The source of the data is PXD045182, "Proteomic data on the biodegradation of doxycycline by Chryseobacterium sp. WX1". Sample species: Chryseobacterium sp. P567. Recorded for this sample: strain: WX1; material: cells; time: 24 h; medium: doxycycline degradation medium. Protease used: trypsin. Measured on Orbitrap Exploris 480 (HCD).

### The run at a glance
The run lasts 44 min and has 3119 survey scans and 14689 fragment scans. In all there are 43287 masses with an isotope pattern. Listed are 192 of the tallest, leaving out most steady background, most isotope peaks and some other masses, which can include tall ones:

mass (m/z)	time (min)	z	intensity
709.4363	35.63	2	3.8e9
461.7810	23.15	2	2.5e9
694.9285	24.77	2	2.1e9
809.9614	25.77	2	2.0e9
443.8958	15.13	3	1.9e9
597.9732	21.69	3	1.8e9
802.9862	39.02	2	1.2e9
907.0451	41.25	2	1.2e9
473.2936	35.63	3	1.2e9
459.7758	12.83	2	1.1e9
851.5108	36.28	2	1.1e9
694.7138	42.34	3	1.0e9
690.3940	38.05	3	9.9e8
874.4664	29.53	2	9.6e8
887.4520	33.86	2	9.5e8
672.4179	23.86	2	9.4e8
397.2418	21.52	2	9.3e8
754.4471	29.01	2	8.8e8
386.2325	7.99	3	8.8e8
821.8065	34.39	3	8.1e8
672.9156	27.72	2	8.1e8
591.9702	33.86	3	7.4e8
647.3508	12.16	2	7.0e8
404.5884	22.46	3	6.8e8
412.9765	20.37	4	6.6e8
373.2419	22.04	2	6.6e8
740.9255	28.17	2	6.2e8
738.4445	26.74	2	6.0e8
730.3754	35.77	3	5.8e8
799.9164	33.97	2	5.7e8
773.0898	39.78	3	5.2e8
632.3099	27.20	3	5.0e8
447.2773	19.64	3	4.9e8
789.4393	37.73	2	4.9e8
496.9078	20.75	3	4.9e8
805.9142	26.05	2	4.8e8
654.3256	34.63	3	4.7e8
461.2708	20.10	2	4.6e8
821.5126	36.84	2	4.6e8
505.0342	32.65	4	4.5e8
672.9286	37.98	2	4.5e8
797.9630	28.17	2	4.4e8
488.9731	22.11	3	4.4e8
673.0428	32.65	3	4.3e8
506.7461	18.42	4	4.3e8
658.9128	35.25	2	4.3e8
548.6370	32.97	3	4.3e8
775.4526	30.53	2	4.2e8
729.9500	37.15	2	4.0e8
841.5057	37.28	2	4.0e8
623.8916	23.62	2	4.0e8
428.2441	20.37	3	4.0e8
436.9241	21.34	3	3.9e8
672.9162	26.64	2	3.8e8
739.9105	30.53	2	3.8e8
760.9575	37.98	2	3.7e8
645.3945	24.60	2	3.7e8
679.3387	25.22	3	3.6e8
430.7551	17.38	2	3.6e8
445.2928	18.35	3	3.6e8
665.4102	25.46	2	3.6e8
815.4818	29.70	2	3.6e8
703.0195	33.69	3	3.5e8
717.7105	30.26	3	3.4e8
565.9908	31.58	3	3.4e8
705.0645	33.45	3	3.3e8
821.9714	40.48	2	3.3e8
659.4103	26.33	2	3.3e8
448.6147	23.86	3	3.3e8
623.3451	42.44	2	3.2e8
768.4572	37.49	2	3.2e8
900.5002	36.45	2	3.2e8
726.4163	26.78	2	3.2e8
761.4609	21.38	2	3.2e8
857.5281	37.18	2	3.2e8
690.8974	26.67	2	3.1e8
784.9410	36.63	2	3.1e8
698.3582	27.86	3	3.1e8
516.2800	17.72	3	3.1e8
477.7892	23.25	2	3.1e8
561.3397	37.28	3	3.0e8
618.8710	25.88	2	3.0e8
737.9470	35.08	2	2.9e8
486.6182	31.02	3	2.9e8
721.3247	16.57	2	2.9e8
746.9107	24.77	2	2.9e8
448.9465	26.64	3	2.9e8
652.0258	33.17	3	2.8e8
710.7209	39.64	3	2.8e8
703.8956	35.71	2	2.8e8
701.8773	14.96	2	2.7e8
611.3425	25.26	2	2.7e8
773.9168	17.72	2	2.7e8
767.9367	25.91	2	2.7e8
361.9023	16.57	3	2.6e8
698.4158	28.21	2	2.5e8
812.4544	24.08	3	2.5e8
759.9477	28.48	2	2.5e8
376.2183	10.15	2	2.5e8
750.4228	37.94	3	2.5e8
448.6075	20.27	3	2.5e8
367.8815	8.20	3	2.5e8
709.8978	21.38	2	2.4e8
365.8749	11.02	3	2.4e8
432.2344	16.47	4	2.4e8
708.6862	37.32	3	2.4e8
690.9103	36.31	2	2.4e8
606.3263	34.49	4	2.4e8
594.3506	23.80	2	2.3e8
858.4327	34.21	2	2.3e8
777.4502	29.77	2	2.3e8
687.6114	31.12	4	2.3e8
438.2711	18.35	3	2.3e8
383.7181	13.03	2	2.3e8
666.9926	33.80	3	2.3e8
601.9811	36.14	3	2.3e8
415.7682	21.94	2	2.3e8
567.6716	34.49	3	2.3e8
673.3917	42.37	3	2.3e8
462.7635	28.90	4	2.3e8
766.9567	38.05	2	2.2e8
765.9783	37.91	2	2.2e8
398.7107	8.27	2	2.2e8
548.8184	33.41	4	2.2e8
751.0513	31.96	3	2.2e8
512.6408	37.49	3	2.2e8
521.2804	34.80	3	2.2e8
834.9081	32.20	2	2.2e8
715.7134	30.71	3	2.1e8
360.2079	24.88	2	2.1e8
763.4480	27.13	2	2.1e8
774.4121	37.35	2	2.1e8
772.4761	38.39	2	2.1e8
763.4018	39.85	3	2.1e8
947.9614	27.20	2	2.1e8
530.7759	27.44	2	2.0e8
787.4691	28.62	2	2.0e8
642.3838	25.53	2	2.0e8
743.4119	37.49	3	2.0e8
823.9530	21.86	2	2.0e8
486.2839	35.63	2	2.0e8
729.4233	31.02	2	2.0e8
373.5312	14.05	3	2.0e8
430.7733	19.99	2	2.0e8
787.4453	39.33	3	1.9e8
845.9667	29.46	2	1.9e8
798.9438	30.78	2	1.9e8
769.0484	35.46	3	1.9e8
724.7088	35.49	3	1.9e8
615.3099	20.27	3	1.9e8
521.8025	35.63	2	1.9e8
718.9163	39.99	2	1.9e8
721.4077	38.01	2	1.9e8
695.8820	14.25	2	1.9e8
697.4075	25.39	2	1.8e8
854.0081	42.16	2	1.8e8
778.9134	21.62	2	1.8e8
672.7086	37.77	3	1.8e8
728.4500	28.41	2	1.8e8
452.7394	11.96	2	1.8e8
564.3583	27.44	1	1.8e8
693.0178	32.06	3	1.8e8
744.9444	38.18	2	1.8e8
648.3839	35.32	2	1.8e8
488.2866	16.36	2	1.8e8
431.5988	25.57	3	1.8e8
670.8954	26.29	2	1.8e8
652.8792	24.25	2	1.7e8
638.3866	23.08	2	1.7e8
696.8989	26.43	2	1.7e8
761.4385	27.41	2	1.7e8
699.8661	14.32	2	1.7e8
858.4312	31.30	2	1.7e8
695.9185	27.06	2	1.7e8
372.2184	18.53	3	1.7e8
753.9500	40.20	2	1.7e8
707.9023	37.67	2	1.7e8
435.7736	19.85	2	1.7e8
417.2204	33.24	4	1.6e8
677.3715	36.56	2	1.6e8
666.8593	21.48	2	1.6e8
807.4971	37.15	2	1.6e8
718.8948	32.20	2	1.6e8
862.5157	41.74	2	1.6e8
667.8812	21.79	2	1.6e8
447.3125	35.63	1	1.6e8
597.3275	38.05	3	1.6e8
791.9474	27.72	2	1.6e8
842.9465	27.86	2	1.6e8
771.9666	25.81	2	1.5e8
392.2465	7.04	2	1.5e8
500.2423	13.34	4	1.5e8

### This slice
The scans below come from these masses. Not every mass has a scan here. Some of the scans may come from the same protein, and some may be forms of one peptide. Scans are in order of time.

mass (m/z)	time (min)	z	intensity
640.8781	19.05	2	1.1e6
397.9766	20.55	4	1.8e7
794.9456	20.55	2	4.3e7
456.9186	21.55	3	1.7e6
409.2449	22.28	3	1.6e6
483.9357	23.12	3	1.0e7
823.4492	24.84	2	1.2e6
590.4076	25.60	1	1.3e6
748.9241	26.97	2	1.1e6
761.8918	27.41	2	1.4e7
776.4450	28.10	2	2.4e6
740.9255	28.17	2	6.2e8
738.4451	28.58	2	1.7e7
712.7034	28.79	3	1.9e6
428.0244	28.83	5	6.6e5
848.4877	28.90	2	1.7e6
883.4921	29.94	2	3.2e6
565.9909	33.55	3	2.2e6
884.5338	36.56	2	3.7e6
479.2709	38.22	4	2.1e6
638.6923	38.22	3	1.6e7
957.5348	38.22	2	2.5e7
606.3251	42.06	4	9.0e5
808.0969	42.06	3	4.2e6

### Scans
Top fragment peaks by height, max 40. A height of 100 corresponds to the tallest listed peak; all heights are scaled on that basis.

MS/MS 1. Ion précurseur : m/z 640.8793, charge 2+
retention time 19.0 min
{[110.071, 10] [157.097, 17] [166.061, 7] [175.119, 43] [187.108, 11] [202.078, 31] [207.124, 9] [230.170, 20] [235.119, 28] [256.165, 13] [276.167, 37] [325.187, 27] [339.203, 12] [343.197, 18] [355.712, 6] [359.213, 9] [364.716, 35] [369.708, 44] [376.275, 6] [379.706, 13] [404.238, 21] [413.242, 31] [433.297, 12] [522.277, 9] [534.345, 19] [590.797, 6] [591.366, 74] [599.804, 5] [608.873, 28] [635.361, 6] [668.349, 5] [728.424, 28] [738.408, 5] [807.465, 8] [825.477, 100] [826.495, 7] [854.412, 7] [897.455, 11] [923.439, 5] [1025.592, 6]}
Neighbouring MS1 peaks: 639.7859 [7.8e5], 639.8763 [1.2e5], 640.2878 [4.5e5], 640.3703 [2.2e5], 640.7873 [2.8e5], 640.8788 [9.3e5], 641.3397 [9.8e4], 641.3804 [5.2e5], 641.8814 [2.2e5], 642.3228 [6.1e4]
Call: GVVSLPHGTGK(+229.16) (confidence 0.99)
Protein: Large ribosomal subunit protein uL1 (rplA, A0A1Z3W5K2, Chryseobacterium indologenes)
Fragment annotation:
{[110.071, 10][imm. H] [157.097, 17][b2] [166.061, 7][?] [175.119, 43][?] [187.108, 11][VS internal] [202.078, 31][?] [207.124, 9][PH-CO internal] [230.170, 20][intact tag] [235.119, 28][PH internal] [256.165, 13][b3] [276.167, 37][?] [325.187, 27][b4-H2O] [339.203, 12][?] [343.197, 18][b4] [355.712, 6][y5-H2O²⁺] [359.213, 9][?] [364.716, 35][y5²⁺] [369.708, 44][?] [376.275, 6][y1] [379.706, 13][?] [404.238, 21][y6-H2O²⁺] [413.242, 31][y6²⁺] [433.297, 12][y2] [522.277, 9][?] [534.345, 19][y3] [590.797, 6][?] [591.366, 74][y4] [599.804, 5][?] [608.873, 28][?] [635.361, 6][?] [668.349, 5][?] [728.424, 28][y5] [738.408, 5][?] [807.465, 8][y6-H2O] [825.477, 100][y6] [826.495, 7][?] [854.412, 7][?] [897.455, 11][?] [923.439, 5][?] [1025.592, 6][y8]}

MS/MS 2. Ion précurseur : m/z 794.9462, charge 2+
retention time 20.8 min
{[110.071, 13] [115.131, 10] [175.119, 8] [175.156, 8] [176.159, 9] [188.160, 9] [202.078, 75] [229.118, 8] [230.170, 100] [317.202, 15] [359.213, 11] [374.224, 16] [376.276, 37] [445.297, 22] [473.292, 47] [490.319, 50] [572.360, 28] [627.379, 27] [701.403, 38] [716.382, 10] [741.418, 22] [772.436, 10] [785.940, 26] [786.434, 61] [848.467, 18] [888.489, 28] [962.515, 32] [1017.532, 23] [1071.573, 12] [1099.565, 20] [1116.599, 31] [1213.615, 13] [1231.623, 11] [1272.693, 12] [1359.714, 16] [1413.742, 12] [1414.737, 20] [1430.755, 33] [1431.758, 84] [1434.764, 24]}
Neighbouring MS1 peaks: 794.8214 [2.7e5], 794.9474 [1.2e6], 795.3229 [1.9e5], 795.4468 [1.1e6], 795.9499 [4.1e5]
Call: (+229.16)-SGVVEFNHNK(+229.16) (confidence 0.99)
Protein: F0F1 ATP synthase subunit epsilon (EU348_11315, A0A411DN04, Chryseobacterium indologenes)
Fragment annotation:
{[110.071, 13][imm. H] [115.131, 10][?] [175.119, 8][?] [175.156, 8][?] [176.159, 9][?] [188.160, 9][?] [202.078, 75][?] [229.118, 8][VE internal] [230.170, 100][intact tag] [317.202, 15][b1] [359.213, 11][?] [374.224, 16][b2] [376.276, 37][y1] [445.297, 22][a3] [473.292, 47][b3] [490.319, 50][y2] [572.360, 28][b4] [627.379, 27][y3] [701.403, 38][b5] [716.382, 10][?] [741.418, 22][y4] [772.436, 10][?] [785.940, 26][prec-H2O²⁺] [786.434, 61][prec-NH3²⁺] [848.467, 18][b6] [888.489, 28][y5] [962.515, 32][b7] [1017.532, 23][y6] [1071.573, 12][a8] [1099.565, 20][b8] [1116.599, 31][y7] [1213.615, 13][b9] [1231.623, 11][?] [1272.693, 12][y9] [1359.714, 16][?] [1413.742, 12][?] [1414.737, 20][?] [1430.755, 33][?] [1431.758, 84][?] [1434.764, 24][?]}

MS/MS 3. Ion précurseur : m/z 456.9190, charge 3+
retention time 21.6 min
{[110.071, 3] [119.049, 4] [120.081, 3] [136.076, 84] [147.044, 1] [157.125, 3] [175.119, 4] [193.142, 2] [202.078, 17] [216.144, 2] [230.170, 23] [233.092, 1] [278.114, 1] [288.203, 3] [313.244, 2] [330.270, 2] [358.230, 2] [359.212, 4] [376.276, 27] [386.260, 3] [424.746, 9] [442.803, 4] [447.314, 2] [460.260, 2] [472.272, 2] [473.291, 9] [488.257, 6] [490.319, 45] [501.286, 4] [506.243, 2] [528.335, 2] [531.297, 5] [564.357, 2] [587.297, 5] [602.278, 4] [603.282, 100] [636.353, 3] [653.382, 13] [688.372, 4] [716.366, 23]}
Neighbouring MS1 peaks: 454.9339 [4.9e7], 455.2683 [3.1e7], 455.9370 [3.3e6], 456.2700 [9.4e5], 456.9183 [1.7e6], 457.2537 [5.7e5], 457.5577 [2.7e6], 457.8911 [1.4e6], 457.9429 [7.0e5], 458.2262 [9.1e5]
Call: (+229.16)-EEDIYNK(+229.16) (confidence 0.95)
Protein: ABC transporter permease (EG352_19070, A0AAD1DWY5, Chryseobacterium indologenes)
Fragment annotation:
{[110.071, 3][?] [119.049, 4][?] [120.081, 3][?] [136.076, 84][imm. Y] [147.044, 1][?] [157.125, 3][?] [175.119, 4][?] [193.142, 2][?] [202.078, 17][?] [216.144, 2][?] [230.170, 23][intact tag] [233.092, 1][?] [278.114, 1][YN internal] [288.203, 3][?] [313.244, 2][?] [330.270, 2][?] [358.230, 2][?] [359.212, 4][b1] [376.276, 27][y1] [386.260, 3][?] [424.746, 9][?] [442.803, 4][?] [447.314, 2][?] [460.260, 2][a2] [472.272, 2][?] [473.291, 9][y2-NH3] [488.257, 6][b2] [490.319, 45][y2] [501.286, 4][?] [506.243, 2][?] [528.335, 2][?] [531.297, 5][?] [564.357, 2][?] [587.297, 5][?] [602.278, 4][?] [603.282, 100][b3] [636.353, 3][y3-NH3] [653.382, 13][y3] [688.372, 4][a4] [716.366, 23][b4]}

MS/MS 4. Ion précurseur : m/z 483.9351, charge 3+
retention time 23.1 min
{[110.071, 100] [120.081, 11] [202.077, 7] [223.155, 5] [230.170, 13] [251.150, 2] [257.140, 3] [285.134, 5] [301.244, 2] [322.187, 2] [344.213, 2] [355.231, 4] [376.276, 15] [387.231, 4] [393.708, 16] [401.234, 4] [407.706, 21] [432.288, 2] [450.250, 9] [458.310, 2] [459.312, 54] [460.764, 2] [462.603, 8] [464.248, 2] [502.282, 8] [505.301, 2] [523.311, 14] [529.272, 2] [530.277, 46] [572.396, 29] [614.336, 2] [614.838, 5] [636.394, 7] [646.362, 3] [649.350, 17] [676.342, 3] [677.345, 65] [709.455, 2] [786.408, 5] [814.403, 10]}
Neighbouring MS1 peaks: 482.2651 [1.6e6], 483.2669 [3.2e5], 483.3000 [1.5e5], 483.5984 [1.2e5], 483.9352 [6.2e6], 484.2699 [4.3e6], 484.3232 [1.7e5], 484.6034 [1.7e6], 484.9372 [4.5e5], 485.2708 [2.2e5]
Call: (+229.16)-NGEFHIM(+15.99)K(+229.16) (confidence 0.99)
Protein: F0F1 ATP synthase subunit epsilon (EU348_11315, A0A411DN04, Chryseobacterium indologenes)
Fragment annotation:
{[110.071, 100][imm. H] [120.081, 11][imm. F] [202.077, 7][?] [223.155, 5][HI-CO internal] [230.170, 13][intact tag] [251.150, 2][HI internal] [257.140, 3][FH-CO internal] [285.134, 5][FH internal] [301.244, 2][?] [322.187, 2][?] [344.213, 2][b1] [355.231, 4][y4-CH4SO²⁺] [376.276, 15][y1] [387.231, 4][y4²⁺] [393.708, 16][?] [401.234, 4][b2] [407.706, 21][b5²⁺] [432.288, 2][?] [450.250, 9][?] [458.310, 2][?] [459.312, 54][y2-CH4SO] [460.764, 2][y5²⁺] [462.603, 8][prec-CH4SO³⁺] [464.248, 2][b6²⁺] [502.282, 8][a3] [505.301, 2][y2-H2O] [523.311, 14][y2] [529.272, 2][?] [530.277, 46][b3] [572.396, 29][y3-CH4SO] [614.336, 2][?] [614.838, 5][?] [636.394, 7][y3] [646.362, 3][?] [649.350, 17][a4] [676.342, 3][?] [677.345, 65][b4] [709.455, 2][y4-CH4SO] [786.408, 5][a5] [814.403, 10][b5]}

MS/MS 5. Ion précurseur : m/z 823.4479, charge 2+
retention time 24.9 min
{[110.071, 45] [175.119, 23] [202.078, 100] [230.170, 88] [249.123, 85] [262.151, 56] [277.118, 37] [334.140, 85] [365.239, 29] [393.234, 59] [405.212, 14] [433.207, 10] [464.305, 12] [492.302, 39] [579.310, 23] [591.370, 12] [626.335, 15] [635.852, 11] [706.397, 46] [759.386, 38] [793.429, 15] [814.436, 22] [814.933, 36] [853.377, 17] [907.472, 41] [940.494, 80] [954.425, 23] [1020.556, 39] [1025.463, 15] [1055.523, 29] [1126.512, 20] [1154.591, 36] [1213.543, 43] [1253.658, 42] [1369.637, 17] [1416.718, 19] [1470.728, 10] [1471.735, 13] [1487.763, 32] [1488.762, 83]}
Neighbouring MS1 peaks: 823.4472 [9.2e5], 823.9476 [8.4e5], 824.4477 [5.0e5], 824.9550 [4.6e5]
Call: (+229.16)-YVVDSNIHLNSR (confidence 0.99)
Protein: GTP cyclohydrolase-2 (ribA, A0A411DSF4, Chryseobacterium indologenes)
Fragment annotation:
{[110.071, 45][imm. H] [175.119, 23][y1] [202.078, 100][?] [230.170, 88][intact tag] [249.123, 85][?] [262.151, 56][y2] [277.118, 37][?] [334.140, 85][?] [365.239, 29][a1] [393.234, 59][b1] [405.212, 14][?] [433.207, 10][?] [464.305, 12][a2] [492.302, 39][b2] [579.310, 23][b8²⁺] [591.370, 12][b3] [626.335, 15][y5] [635.852, 11][b9²⁺] [706.397, 46][b4] [759.386, 38][?] [793.429, 15][b5] [814.436, 22][prec-H2O²⁺] [814.933, 36][prec-NH3²⁺] [853.377, 17][?] [907.472, 41][b6] [940.494, 80][y8] [954.425, 23][?] [1020.556, 39][b7] [1025.463, 15][?] [1055.523, 29][y9] [1126.512, 20][?] [1154.591, 36][y10] [1213.543, 43][?] [1253.658, 42][y11] [1369.637, 17][?] [1416.718, 19][?] [1470.728, 10][?] [1471.735, 13][?] [1487.763, 32][?] [1488.762, 83][?]}

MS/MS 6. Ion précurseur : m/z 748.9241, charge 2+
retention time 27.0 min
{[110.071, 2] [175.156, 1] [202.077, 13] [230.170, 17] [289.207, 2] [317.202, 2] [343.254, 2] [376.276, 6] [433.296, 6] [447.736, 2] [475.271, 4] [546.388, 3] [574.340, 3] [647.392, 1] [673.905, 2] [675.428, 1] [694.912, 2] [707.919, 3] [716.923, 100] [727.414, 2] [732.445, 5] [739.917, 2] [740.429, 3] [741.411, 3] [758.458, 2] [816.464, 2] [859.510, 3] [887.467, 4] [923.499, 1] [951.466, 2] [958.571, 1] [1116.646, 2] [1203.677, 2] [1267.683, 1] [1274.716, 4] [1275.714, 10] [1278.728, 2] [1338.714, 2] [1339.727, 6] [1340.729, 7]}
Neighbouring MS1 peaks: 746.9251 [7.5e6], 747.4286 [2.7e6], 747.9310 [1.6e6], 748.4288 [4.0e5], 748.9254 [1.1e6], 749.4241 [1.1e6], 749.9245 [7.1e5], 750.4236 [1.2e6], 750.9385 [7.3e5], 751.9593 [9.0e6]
Call: (+229.16)-SGTVTM(+15.99)EIGK(+229.16) (confidence 0.90)
Protein: Large ribosomal subunit protein uL1 (rplA, A0A1Z3W5K2, Chryseobacterium indologenes)
Fragment annotation:
{[110.071, 2][?] [175.156, 1][?] [202.077, 13][?] [230.170, 17][intact tag] [289.207, 2][a1] [317.202, 2][b1] [343.254, 2][?] [376.276, 6][y1] [433.296, 6][y2] [447.736, 2][?] [475.271, 4][b3] [546.388, 3][?] [574.340, 3][b4] [647.392, 1][?] [673.905, 2][?] [675.428, 1][y4] [694.912, 2][?] [707.919, 3][?] [716.923, 100][prec-CH4SO²⁺] [727.414, 2][?] [732.445, 5][?] [739.917, 2][prec-H2O²⁺] [740.429, 3][?] [741.411, 3][?] [758.458, 2][y5-CH4SO] [816.464, 2][?] [859.510, 3][y6-CH4SO] [887.467, 4][b7-CH4SO] [923.499, 1][y6] [951.466, 2][b7] [958.571, 1][y7-CH4SO] [1116.646, 2][y9-CH4SO] [1203.677, 2][?] [1267.683, 1][?] [1274.716, 4][?] [1275.714, 10][?] [1278.728, 2][?] [1338.714, 2][?] [1339.727, 6][?] [1340.729, 7][?]}

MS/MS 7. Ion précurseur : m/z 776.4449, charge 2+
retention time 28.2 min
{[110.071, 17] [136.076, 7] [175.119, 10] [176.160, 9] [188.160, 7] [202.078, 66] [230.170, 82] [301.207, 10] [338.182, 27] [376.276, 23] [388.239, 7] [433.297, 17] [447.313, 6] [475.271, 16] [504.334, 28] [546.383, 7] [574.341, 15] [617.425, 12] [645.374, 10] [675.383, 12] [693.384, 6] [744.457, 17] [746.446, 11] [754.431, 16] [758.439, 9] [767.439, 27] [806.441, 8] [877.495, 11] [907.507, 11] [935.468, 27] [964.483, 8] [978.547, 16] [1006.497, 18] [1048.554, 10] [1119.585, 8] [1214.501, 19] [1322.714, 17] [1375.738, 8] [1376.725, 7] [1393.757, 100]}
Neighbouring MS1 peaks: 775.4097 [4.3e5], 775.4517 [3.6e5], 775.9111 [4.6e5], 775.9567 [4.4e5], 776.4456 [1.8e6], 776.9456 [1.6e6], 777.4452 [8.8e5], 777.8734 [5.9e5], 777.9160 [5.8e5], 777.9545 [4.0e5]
Relative to scan 6, this peptide measures about 55.04 Da heavier. The peaks in common include that scan's b3 and b4. Moved by the same mass: that scan's y6 to 978.547 (y7 here).
Call: (+229.16)-SGTVTMEIGK(+229.16)A (confidence 0.99)
Protein: Large ribosomal subunit protein uL1 (rplA, A0A1Z3W5K2, Chryseobacterium indologenes)
Fragment annotation:
{[110.071, 17][?] [136.076, 7][?] [175.119, 10][?] [176.160, 9][?] [188.160, 7][?] [202.078, 66][?] [230.170, 82][intact tag] [301.207, 10][?] [338.182, 27][?] [376.276, 23][?] [388.239, 7][?] [433.297, 17][?] [447.313, 6][y2] [475.271, 16][b3] [504.334, 28][y3] [546.383, 7][?] [574.341, 15][b4] [617.425, 12][y4] [645.374, 10][?] [675.383, 12][b5] [693.384, 6][?] [744.457, 17][?] [746.446, 11][?] [754.431, 16][?] [758.439, 9][?] [767.439, 27][prec-H2O²⁺] [806.441, 8][?] [877.495, 11][y6] [907.507, 11][?] [935.468, 27][b7] [964.483, 8][?] [978.547, 16][y7] [1006.497, 18][?] [1048.554, 10][b8] [1119.585, 8][?] [1214.501, 19][?] [1322.714, 17][?] [1375.738, 8][?] [1376.725, 7][?] [1393.757, 100][?]}

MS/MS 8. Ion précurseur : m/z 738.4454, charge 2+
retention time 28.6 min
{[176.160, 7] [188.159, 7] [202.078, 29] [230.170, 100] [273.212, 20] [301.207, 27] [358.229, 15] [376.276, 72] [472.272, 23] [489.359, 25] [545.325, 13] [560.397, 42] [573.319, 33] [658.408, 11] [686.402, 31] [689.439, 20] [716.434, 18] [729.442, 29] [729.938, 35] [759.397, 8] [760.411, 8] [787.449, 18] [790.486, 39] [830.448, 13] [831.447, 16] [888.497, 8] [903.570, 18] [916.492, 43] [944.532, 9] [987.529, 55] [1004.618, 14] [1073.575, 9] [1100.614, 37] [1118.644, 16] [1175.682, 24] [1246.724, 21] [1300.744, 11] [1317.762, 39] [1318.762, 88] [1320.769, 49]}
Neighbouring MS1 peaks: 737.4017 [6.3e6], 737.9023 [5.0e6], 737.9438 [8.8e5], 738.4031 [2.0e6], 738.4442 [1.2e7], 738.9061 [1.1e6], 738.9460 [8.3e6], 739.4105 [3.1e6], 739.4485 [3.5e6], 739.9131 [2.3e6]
Call: (+229.16)-AGNTLTEAIK(+229.16) (confidence 0.99)
Protein: Putative cysteine ligase BshC (bshC, A0A411DR47, Chryseobacterium indologenes)
Fragment annotation:
{[176.160, 7][?] [188.159, 7][?] [202.078, 29][?] [230.170, 100][intact tag] [273.212, 20][a1] [301.207, 27][b1] [358.229, 15][b2] [376.276, 72][y1] [472.272, 23][b3] [489.359, 25][y2] [545.325, 13][a4] [560.397, 42][y3] [573.319, 33][b4] [658.408, 11][a5] [686.402, 31][b5] [689.439, 20][y4] [716.434, 18][?] [729.442, 29][prec-H2O²⁺] [729.938, 35][prec-NH3²⁺] [759.397, 8][?] [760.411, 8][?] [787.449, 18][b6] [790.486, 39][y5] [830.448, 13][?] [831.447, 16][?] [888.497, 8][a7] [903.570, 18][y6] [916.492, 43][b7] [944.532, 9][?] [987.529, 55][b8] [1004.618, 14][y7] [1073.575, 9][?] [1100.614, 37][b9] [1118.644, 16][?] [1175.682, 24][y9] [1246.724, 21][?] [1300.744, 11][?] [1317.762, 39][?] [1318.762, 88][?] [1320.769, 49][?]}

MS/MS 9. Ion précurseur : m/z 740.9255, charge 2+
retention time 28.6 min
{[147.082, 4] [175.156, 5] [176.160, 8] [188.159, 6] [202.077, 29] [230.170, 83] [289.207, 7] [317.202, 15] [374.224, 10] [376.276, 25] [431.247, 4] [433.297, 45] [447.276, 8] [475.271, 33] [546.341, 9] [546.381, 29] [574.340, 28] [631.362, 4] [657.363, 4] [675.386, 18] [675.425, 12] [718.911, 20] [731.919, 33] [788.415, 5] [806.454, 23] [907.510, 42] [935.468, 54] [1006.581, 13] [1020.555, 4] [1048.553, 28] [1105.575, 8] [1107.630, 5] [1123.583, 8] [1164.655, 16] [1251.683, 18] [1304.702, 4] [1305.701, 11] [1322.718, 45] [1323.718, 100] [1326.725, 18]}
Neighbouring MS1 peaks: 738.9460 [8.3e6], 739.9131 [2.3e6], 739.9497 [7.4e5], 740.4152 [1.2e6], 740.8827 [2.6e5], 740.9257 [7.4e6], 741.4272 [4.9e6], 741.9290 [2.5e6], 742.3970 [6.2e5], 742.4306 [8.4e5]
Against scan 6, this peptide measures about 16.00 Da lighter. Recurring here: scan 6's b1, b3, b4, y1, y2 and y4. Moved by the same mass: scan 6's b7 to 935.468, y6 to 907.510.
Call: (+229.16)-SGTVTMEIGK(+229.16) (confidence 0.99)
Protein: Large ribosomal subunit protein uL1 (rplA, A0A1Z3W5K2, Chryseobacterium indologenes)
Fragment annotation:
{[147.082, 4][?] [175.156, 5][?] [176.160, 8][?] [188.159, 6][?] [202.077, 29][?] [230.170, 83][intact tag] [289.207, 7][a1] [317.202, 15][b1] [374.224, 10][b2] [376.276, 25][y1] [431.247, 4][?] [433.297, 45][y2] [447.276, 8][a3] [475.271, 33][b3] [546.341, 9][a4] [546.381, 29][y3] [574.340, 28][b4] [631.362, 4][?] [657.363, 4][?] [675.386, 18][b5] [675.425, 12][y4] [718.911, 20][?] [731.919, 33][prec-H2O²⁺] [788.415, 5][b6-H2O] [806.454, 23][?] [907.510, 42][y6] [935.468, 54][b7] [1006.581, 13][y7] [1020.555, 4][a8] [1048.553, 28][b8] [1105.575, 8][b9] [1107.630, 5][y8] [1123.583, 8][?] [1164.655, 16][y9] [1251.683, 18][?] [1304.702, 4][?] [1305.701, 11][?] [1322.718, 45][?] [1323.718, 100][?] [1326.725, 18][?]}

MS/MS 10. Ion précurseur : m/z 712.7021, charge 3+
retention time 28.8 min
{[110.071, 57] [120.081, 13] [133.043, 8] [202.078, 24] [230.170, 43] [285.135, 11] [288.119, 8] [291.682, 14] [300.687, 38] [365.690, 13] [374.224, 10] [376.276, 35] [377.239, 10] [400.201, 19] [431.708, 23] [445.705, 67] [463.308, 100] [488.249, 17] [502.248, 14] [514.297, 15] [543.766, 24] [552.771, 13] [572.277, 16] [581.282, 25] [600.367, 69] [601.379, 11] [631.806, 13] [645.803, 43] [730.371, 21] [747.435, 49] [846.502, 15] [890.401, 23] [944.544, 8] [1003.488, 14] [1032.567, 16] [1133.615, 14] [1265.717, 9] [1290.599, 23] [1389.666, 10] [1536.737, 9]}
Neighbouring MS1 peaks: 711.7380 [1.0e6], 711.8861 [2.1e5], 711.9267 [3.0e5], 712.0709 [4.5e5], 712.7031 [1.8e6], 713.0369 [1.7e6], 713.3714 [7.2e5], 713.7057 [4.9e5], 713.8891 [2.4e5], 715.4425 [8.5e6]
Call: (+229.16)-FHSEC(+57.02)ITGEVFHSK(+229.16) (confidence 0.99)
Protein: GTP cyclohydrolase-2 (ribA, A0A411DSF4, Chryseobacterium indologenes)
Fragment annotation:
{[110.071, 57][imm. H] [120.081, 13][imm. F] [133.043, 8][imm. C(cam)] [202.078, 24][?] [230.170, 43][intact tag] [285.135, 11][FH internal] [288.119, 8][TGE internal] [291.682, 14][y3-H2O²⁺] [300.687, 38][y3²⁺] [365.690, 13][b4²⁺] [374.224, 10][y4²⁺] [376.276, 35][y1] [377.239, 10][b1] [400.201, 19][?] [431.708, 23][?] [445.705, 67][b5²⁺] [463.308, 100][y2] [488.249, 17][?] [502.248, 14][b6²⁺] [514.297, 15][b2] [543.766, 24][b7-H2O²⁺] [552.771, 13][b7²⁺] [572.277, 16][b8-H2O²⁺] [581.282, 25][b8²⁺] [600.367, 69][y3] [601.379, 11][?] [631.806, 13][?] [645.803, 43][b9²⁺] [730.371, 21][b4] [747.435, 49][y4] [846.502, 15][y5] [890.401, 23][b5] [944.544, 8][?] [1003.488, 14][b6] [1032.567, 16][y7] [1133.615, 14][y8] [1265.717, 9][?] [1290.599, 23][b9] [1389.666, 10][b10] [1536.737, 9][b11]}

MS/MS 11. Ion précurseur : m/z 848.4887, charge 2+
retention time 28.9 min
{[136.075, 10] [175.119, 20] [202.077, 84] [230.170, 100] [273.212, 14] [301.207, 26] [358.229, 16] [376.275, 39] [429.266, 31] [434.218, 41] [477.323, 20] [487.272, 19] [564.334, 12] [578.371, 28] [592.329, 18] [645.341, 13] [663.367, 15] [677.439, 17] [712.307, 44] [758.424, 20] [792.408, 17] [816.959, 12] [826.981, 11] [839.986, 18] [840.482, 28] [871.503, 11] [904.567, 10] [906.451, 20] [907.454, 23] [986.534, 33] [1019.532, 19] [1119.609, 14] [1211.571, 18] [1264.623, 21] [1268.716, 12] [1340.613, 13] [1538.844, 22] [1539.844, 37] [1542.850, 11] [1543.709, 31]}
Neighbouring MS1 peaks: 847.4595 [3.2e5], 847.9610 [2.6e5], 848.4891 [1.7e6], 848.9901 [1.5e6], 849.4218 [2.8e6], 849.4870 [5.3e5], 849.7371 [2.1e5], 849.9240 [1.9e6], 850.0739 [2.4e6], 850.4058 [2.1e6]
Call: (+229.16)-AQYAENIVTTK(+229.16) (confidence 0.99)
Protein: Type IV secretion protein Rhs (EG352_20830, A0AAD0YYQ7, Chryseobacterium indologenes)
Fragment annotation:
{[136.075, 10][imm. Y] [175.119, 20][?] [202.077, 84][?] [230.170, 100][intact tag] [273.212, 14][a1] [301.207, 26][b1] [358.229, 16][?] [376.275, 39][y1] [429.266, 31][b2] [434.218, 41][?] [477.323, 20][y2] [487.272, 19][?] [564.334, 12][a3] [578.371, 28][y3] [592.329, 18][b3] [645.341, 13][?] [663.367, 15][b4] [677.439, 17][y4] [712.307, 44][?] [758.424, 20][?] [792.408, 17][b5] [816.959, 12][?] [826.981, 11][?] [839.986, 18][?] [840.482, 28][?] [871.503, 11][?] [904.567, 10][y6] [906.451, 20][b6] [907.454, 23][b6 iso1] [986.534, 33][?] [1019.532, 19][b7] [1119.609, 14][?] [1211.571, 18][?] [1264.623, 21][?] [1268.716, 12][?] [1340.613, 13][?] [1538.844, 22][?] [1539.844, 37][?] [1542.850, 11][?] [1543.709, 31][?]}

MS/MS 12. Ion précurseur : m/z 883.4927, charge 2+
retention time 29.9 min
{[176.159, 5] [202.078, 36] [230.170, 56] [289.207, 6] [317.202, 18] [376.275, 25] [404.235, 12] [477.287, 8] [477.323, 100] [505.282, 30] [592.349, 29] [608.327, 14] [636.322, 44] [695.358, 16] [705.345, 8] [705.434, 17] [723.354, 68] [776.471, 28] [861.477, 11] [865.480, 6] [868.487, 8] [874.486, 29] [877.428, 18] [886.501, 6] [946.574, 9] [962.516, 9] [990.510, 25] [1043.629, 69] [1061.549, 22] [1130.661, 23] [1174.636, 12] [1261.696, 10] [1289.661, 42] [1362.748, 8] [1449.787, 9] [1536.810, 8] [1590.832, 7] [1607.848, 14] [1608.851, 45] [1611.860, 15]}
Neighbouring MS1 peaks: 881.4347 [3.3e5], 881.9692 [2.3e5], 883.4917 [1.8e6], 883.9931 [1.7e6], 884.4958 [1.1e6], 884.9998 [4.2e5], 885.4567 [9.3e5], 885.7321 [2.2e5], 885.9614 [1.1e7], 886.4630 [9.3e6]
Call: (+229.16)-SSTMSPGIAIDTK(+229.16) (confidence 0.99)
Protein: Large ribosomal subunit protein uL1 (rplA, A0A1Z3W5K2, Chryseobacterium indologenes)
Fragment annotation:
{[176.159, 5][?] [202.078, 36][?] [230.170, 56][intact tag] [289.207, 6][a1] [317.202, 18][b1] [376.275, 25][y1] [404.235, 12][b2] [477.287, 8][a3] [477.323, 100][y2] [505.282, 30][b3] [592.349, 29][y3] [608.327, 14][a4] [636.322, 44][b4] [695.358, 16][a5] [705.345, 8][b5-H2O] [705.434, 17][y4] [723.354, 68][b5] [776.471, 28][y5] [861.477, 11][?] [865.480, 6][?] [868.487, 8][?] [874.486, 29][prec-H2O²⁺] [877.428, 18][b7] [886.501, 6][?] [946.574, 9][y7] [962.516, 9][a8] [990.510, 25][b8] [1043.629, 69][y8] [1061.549, 22][b9] [1130.661, 23][y9] [1174.636, 12][b10] [1261.696, 10][y10] [1289.661, 42][b11] [1362.748, 8][y11] [1449.787, 9][y12] [1536.810, 8][?] [1590.832, 7][?] [1607.848, 14][?] [1608.851, 45][?] [1611.860, 15][?]}

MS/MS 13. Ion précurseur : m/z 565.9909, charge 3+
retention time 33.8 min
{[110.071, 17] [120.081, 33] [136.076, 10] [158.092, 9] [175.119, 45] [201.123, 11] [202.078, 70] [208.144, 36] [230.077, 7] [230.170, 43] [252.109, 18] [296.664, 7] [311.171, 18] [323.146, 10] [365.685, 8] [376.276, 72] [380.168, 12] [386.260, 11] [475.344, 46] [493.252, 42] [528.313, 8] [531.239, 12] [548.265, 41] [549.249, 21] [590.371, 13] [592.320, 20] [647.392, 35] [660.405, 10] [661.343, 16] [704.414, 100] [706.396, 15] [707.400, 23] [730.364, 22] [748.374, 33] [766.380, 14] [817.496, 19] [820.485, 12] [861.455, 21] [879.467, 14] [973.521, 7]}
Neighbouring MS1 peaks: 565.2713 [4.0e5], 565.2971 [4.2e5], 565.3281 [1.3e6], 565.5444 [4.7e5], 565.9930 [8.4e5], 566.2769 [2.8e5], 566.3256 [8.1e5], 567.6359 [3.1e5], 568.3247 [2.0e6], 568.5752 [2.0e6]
Call: NHAGIVSSLIGGDVK(+229.16) (confidence 0.99)
Protein: F0F1 ATP synthase subunit epsilon (EU348_11315, A0A411DN04, Chryseobacterium indologenes)
Fragment annotation:
{[110.071, 17][imm. H] [120.081, 33][?] [136.076, 10][?] [158.092, 9][?] [175.119, 45][?] [201.123, 11][SL internal] [202.078, 70][?] [208.144, 36][?] [230.077, 7][GGD internal] [230.170, 43][intact tag] [252.109, 18][b2] [296.664, 7][b6²⁺] [311.171, 18][?] [323.146, 10][b3] [365.685, 8][?] [376.276, 72][y1] [380.168, 12][b4] [386.260, 11][?] [475.344, 46][y2] [493.252, 42][b5] [528.313, 8][?] [531.239, 12][?] [548.265, 41][?] [549.249, 21][?] [590.371, 13][y3] [592.320, 20][b6] [647.392, 35][y4] [660.405, 10][?] [661.343, 16][b7-H2O] [704.414, 100][y5] [706.396, 15][?] [707.400, 23][?] [730.364, 22][?] [748.374, 33][b8-H2O] [766.380, 14][b8] [817.496, 19][y6] [820.485, 12][?] [861.455, 21][b9-H2O] [879.467, 14][b9] [973.521, 7][?]}

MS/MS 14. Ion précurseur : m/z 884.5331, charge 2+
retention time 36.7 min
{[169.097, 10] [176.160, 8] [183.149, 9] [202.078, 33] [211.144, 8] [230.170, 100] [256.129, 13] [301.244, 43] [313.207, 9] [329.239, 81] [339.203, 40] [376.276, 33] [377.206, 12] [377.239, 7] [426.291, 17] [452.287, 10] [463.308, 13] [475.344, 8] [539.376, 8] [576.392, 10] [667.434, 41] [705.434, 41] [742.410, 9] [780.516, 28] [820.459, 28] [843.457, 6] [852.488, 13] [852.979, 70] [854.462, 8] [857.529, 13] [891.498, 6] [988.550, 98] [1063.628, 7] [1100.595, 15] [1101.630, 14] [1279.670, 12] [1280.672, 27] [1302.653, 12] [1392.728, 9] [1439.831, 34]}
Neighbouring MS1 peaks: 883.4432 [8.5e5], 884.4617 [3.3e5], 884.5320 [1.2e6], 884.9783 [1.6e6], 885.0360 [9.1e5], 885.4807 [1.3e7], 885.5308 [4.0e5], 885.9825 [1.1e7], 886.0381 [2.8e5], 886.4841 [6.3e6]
Call: (+229.16)-VPLQIPAN(+0.98)EISK(+229.16) (confidence 0.99)
Protein: GTP cyclohydrolase-2 (ribA, A0A411DSF4, Chryseobacterium indologenes)
Fragment annotation:
{[169.097, 10][PA internal] [176.160, 8][?] [183.149, 9][PL-CO internal] [202.078, 33][?] [211.144, 8][PL internal] [230.170, 100][intact tag] [256.129, 13][?] [301.244, 43][a1] [313.207, 9][?] [329.239, 81][b1] [339.203, 40][PLQ internal] [376.276, 33][y1] [377.206, 12][?] [377.239, 7][?] [426.291, 17][b2] [452.287, 10][PLQI internal] [463.308, 13][y2] [475.344, 8][?] [539.376, 8][b3] [576.392, 10][y3] [667.434, 41][b4] [705.434, 41][y4] [742.410, 9][?] [780.516, 28][b5] [820.459, 28][y5] [843.457, 6][?] [852.488, 13][?] [852.979, 70][?] [854.462, 8][?] [857.529, 13][?] [891.498, 6][y6] [988.550, 98][y7] [1063.628, 7][b8] [1100.595, 15][?] [1101.630, 14][y8] [1279.670, 12][?] [1280.672, 27][?] [1302.653, 12][?] [1392.728, 9][?] [1439.831, 34][y11]}

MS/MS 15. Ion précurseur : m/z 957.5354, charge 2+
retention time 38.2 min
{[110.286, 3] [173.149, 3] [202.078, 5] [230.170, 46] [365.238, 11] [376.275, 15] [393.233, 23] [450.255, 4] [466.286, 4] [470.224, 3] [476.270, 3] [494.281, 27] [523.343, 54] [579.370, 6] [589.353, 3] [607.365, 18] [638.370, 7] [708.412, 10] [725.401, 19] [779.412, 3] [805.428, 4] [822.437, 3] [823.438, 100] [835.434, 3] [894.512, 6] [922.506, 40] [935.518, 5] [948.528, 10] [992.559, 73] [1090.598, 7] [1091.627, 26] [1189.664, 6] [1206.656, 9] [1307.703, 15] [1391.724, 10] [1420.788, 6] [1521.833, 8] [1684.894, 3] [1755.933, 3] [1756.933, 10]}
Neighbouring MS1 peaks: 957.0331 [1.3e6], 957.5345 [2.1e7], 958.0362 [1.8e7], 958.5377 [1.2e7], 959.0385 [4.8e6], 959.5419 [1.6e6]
Call: (+229.16)-YTITDVPAVSDFK(+229.16) (confidence 0.99)
Protein: TonB-dependent receptor (EU348_00040, A0A411DH30, Chryseobacterium indologenes)
Fragment annotation:
{[110.286, 3][?] [173.149, 3][?] [202.078, 5][?] [230.170, 46][intact tag] [365.238, 11][a1] [376.275, 15][y1] [393.233, 23][b1] [450.255, 4][?] [466.286, 4][a2] [470.224, 3][PAVSD internal] [476.270, 3][b2-H2O] [494.281, 27][b2] [523.343, 54][y2] [579.370, 6][a3] [589.353, 3][b3-H2O] [607.365, 18][b3] [638.370, 7][y3] [708.412, 10][b4] [725.401, 19][y4] [779.412, 3][?] [805.428, 4][b5-H2O] [822.437, 3][?] [823.438, 100][b5] [835.434, 3][?] [894.512, 6][a6] [922.506, 40][b6] [935.518, 5][?] [948.528, 10][prec-H2O²⁺] [992.559, 73][y7] [1090.598, 7][b8] [1091.627, 26][y8] [1189.664, 6][b9] [1206.656, 9][y9] [1307.703, 15][y10] [1391.724, 10][b11] [1420.788, 6][y11] [1521.833, 8][y12] [1684.894, 3][?] [1755.933, 3][?] [1756.933, 10][?]}

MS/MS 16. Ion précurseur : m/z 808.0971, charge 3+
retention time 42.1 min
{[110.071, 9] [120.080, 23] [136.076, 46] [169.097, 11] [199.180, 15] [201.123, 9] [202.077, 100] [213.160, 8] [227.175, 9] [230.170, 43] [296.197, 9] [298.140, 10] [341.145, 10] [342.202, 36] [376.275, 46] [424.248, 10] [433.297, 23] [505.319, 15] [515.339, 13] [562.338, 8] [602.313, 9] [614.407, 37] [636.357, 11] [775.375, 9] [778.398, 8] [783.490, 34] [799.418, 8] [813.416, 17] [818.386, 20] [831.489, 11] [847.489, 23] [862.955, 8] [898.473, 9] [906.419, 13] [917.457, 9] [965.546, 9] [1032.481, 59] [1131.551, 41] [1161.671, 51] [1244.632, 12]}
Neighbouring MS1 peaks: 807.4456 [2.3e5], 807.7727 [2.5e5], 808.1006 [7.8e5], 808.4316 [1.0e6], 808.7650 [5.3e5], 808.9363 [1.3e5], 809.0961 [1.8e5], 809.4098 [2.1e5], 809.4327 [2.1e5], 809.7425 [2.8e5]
Call: (+229.16)-EGWTDVDVIVTMPAVM(+15.99)GK(+229.16) (confidence 0.98)
Protein: Large ribosomal subunit protein uL1 (rplA, A0A1Z3W5K2, Chryseobacterium indologenes)
Fragment annotation:
{[110.071, 9][?] [120.080, 23][?] [136.076, 46][?] [169.097, 11][?] [199.180, 15][?] [201.123, 9][?] [202.077, 100][?] [213.160, 8][?] [227.175, 9][?] [230.170, 43][intact tag] [296.197, 9][?] [298.140, 10][?] [341.145, 10][?] [342.202, 36][?] [376.275, 46][y1] [424.248, 10][y6²⁺] [433.297, 23][y2] [505.319, 15][?] [515.339, 13][?] [562.338, 8][?] [602.313, 9][b3] [614.407, 37][?] [636.357, 11][?] [775.375, 9][?] [778.398, 8][?] [783.490, 34][y6-CH4SO] [799.418, 8][?] [813.416, 17][?] [818.386, 20][b5] [831.489, 11][?] [847.489, 23][y6] [862.955, 8][?] [898.473, 9][?] [906.419, 13][?] [917.457, 9][b6] [965.546, 9][?] [1032.481, 59][b7] [1131.551, 41][b8] [1161.671, 51][?] [1244.632, 12][b9]}

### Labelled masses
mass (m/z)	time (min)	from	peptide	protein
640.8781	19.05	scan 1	GVVSLPHGTGK(+229.16)	rplA
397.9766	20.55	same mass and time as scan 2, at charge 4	(+229.16)-SGVVEFNHNK(+229.16)	F0F1 ATP synthase subunit epsilon (A0A411DN04)
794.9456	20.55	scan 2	(+229.16)-SGVVEFNHNK(+229.16)	F0F1 ATP synthase subunit epsilon (A0A411DN04)
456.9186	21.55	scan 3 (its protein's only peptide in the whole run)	(+229.16)-EEDIYNK(+229.16)	ABC transporter permease (A0AAD1DWY5) (rests on one peptide)
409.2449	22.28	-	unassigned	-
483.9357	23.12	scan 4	(+229.16)-NGEFHIM(+15.99)K(+229.16)	F0F1 ATP synthase subunit epsilon (A0A411DN04)
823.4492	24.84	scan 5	(+229.16)-YVVDSNIHLNSR	ribA
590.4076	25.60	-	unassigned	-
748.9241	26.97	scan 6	(+229.16)-SGTVTM(+15.99)EIGK(+229.16)	rplA
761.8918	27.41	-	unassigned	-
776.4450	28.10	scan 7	(+229.16)-SGTVTMEIGK(+229.16)A	rplA
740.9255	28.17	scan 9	(+229.16)-SGTVTMEIGK(+229.16)	rplA
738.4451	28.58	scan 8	(+229.16)-AGNTLTEAIK(+229.16)	bshC
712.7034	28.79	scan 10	(+229.16)-FHSEC(+57.02)ITGEVFHSK(+229.16)	ribA
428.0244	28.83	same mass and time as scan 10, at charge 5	(+229.16)-FHSEC(+57.02)ITGEVFHSK(+229.16)	ribA
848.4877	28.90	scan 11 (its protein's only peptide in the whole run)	(+229.16)-AQYAENIVTTK(+229.16)	Type IV secretion protein Rhs (A0AAD0YYQ7) (rests on one peptide)
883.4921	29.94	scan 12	(+229.16)-SSTMSPGIAIDTK(+229.16)	rplA
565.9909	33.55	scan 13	NHAGIVSSLIGGDVK(+229.16)	F0F1 ATP synthase subunit epsilon (A0A411DN04)
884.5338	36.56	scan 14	(+229.16)-VPLQIPAN(+0.98)EISK(+229.16)	ribA
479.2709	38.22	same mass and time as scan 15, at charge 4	(+229.16)-YTITDVPAVSDFK(+229.16)	TonB-dependent receptor (A0A411DH30)
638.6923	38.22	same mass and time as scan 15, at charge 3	(+229.16)-YTITDVPAVSDFK(+229.16)	TonB-dependent receptor (A0A411DH30)
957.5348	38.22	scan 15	(+229.16)-YTITDVPAVSDFK(+229.16)	TonB-dependent receptor (A0A411DH30)
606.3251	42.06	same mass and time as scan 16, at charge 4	(+229.16)-EGWTDVDVIVTMPAVM(+15.99)GK(+229.16)	rplA
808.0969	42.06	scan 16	(+229.16)-EGWTDVDVIVTMPAVM(+15.99)GK(+229.16)	rplA

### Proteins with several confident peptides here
- Scans 1, 6, 7, 9, 12 and 16: 5 peptides of Large ribosomal subunit protein uL1 (rplA, A0A1Z3W5K2, Chryseobacterium indologenes). These scans cover residues 61-71, 106-123, 142-152 and 215-227 of its 230 residues.
- Scans 2, 4 and 13: 3 peptides of F0F1 ATP synthase subunit epsilon (EU348_11315, A0A411DN04, Chryseobacterium indologenes). These scans cover residues 26-48 and 78-87 of its 93 residues.
- Scans 5, 10 and 14: 3 peptides of GTP cyclohydrolase-2 (ribA, A0A411DSF4, Chryseobacterium indologenes). These scans cover residues 50-63 and 156-179 of its 198 residues.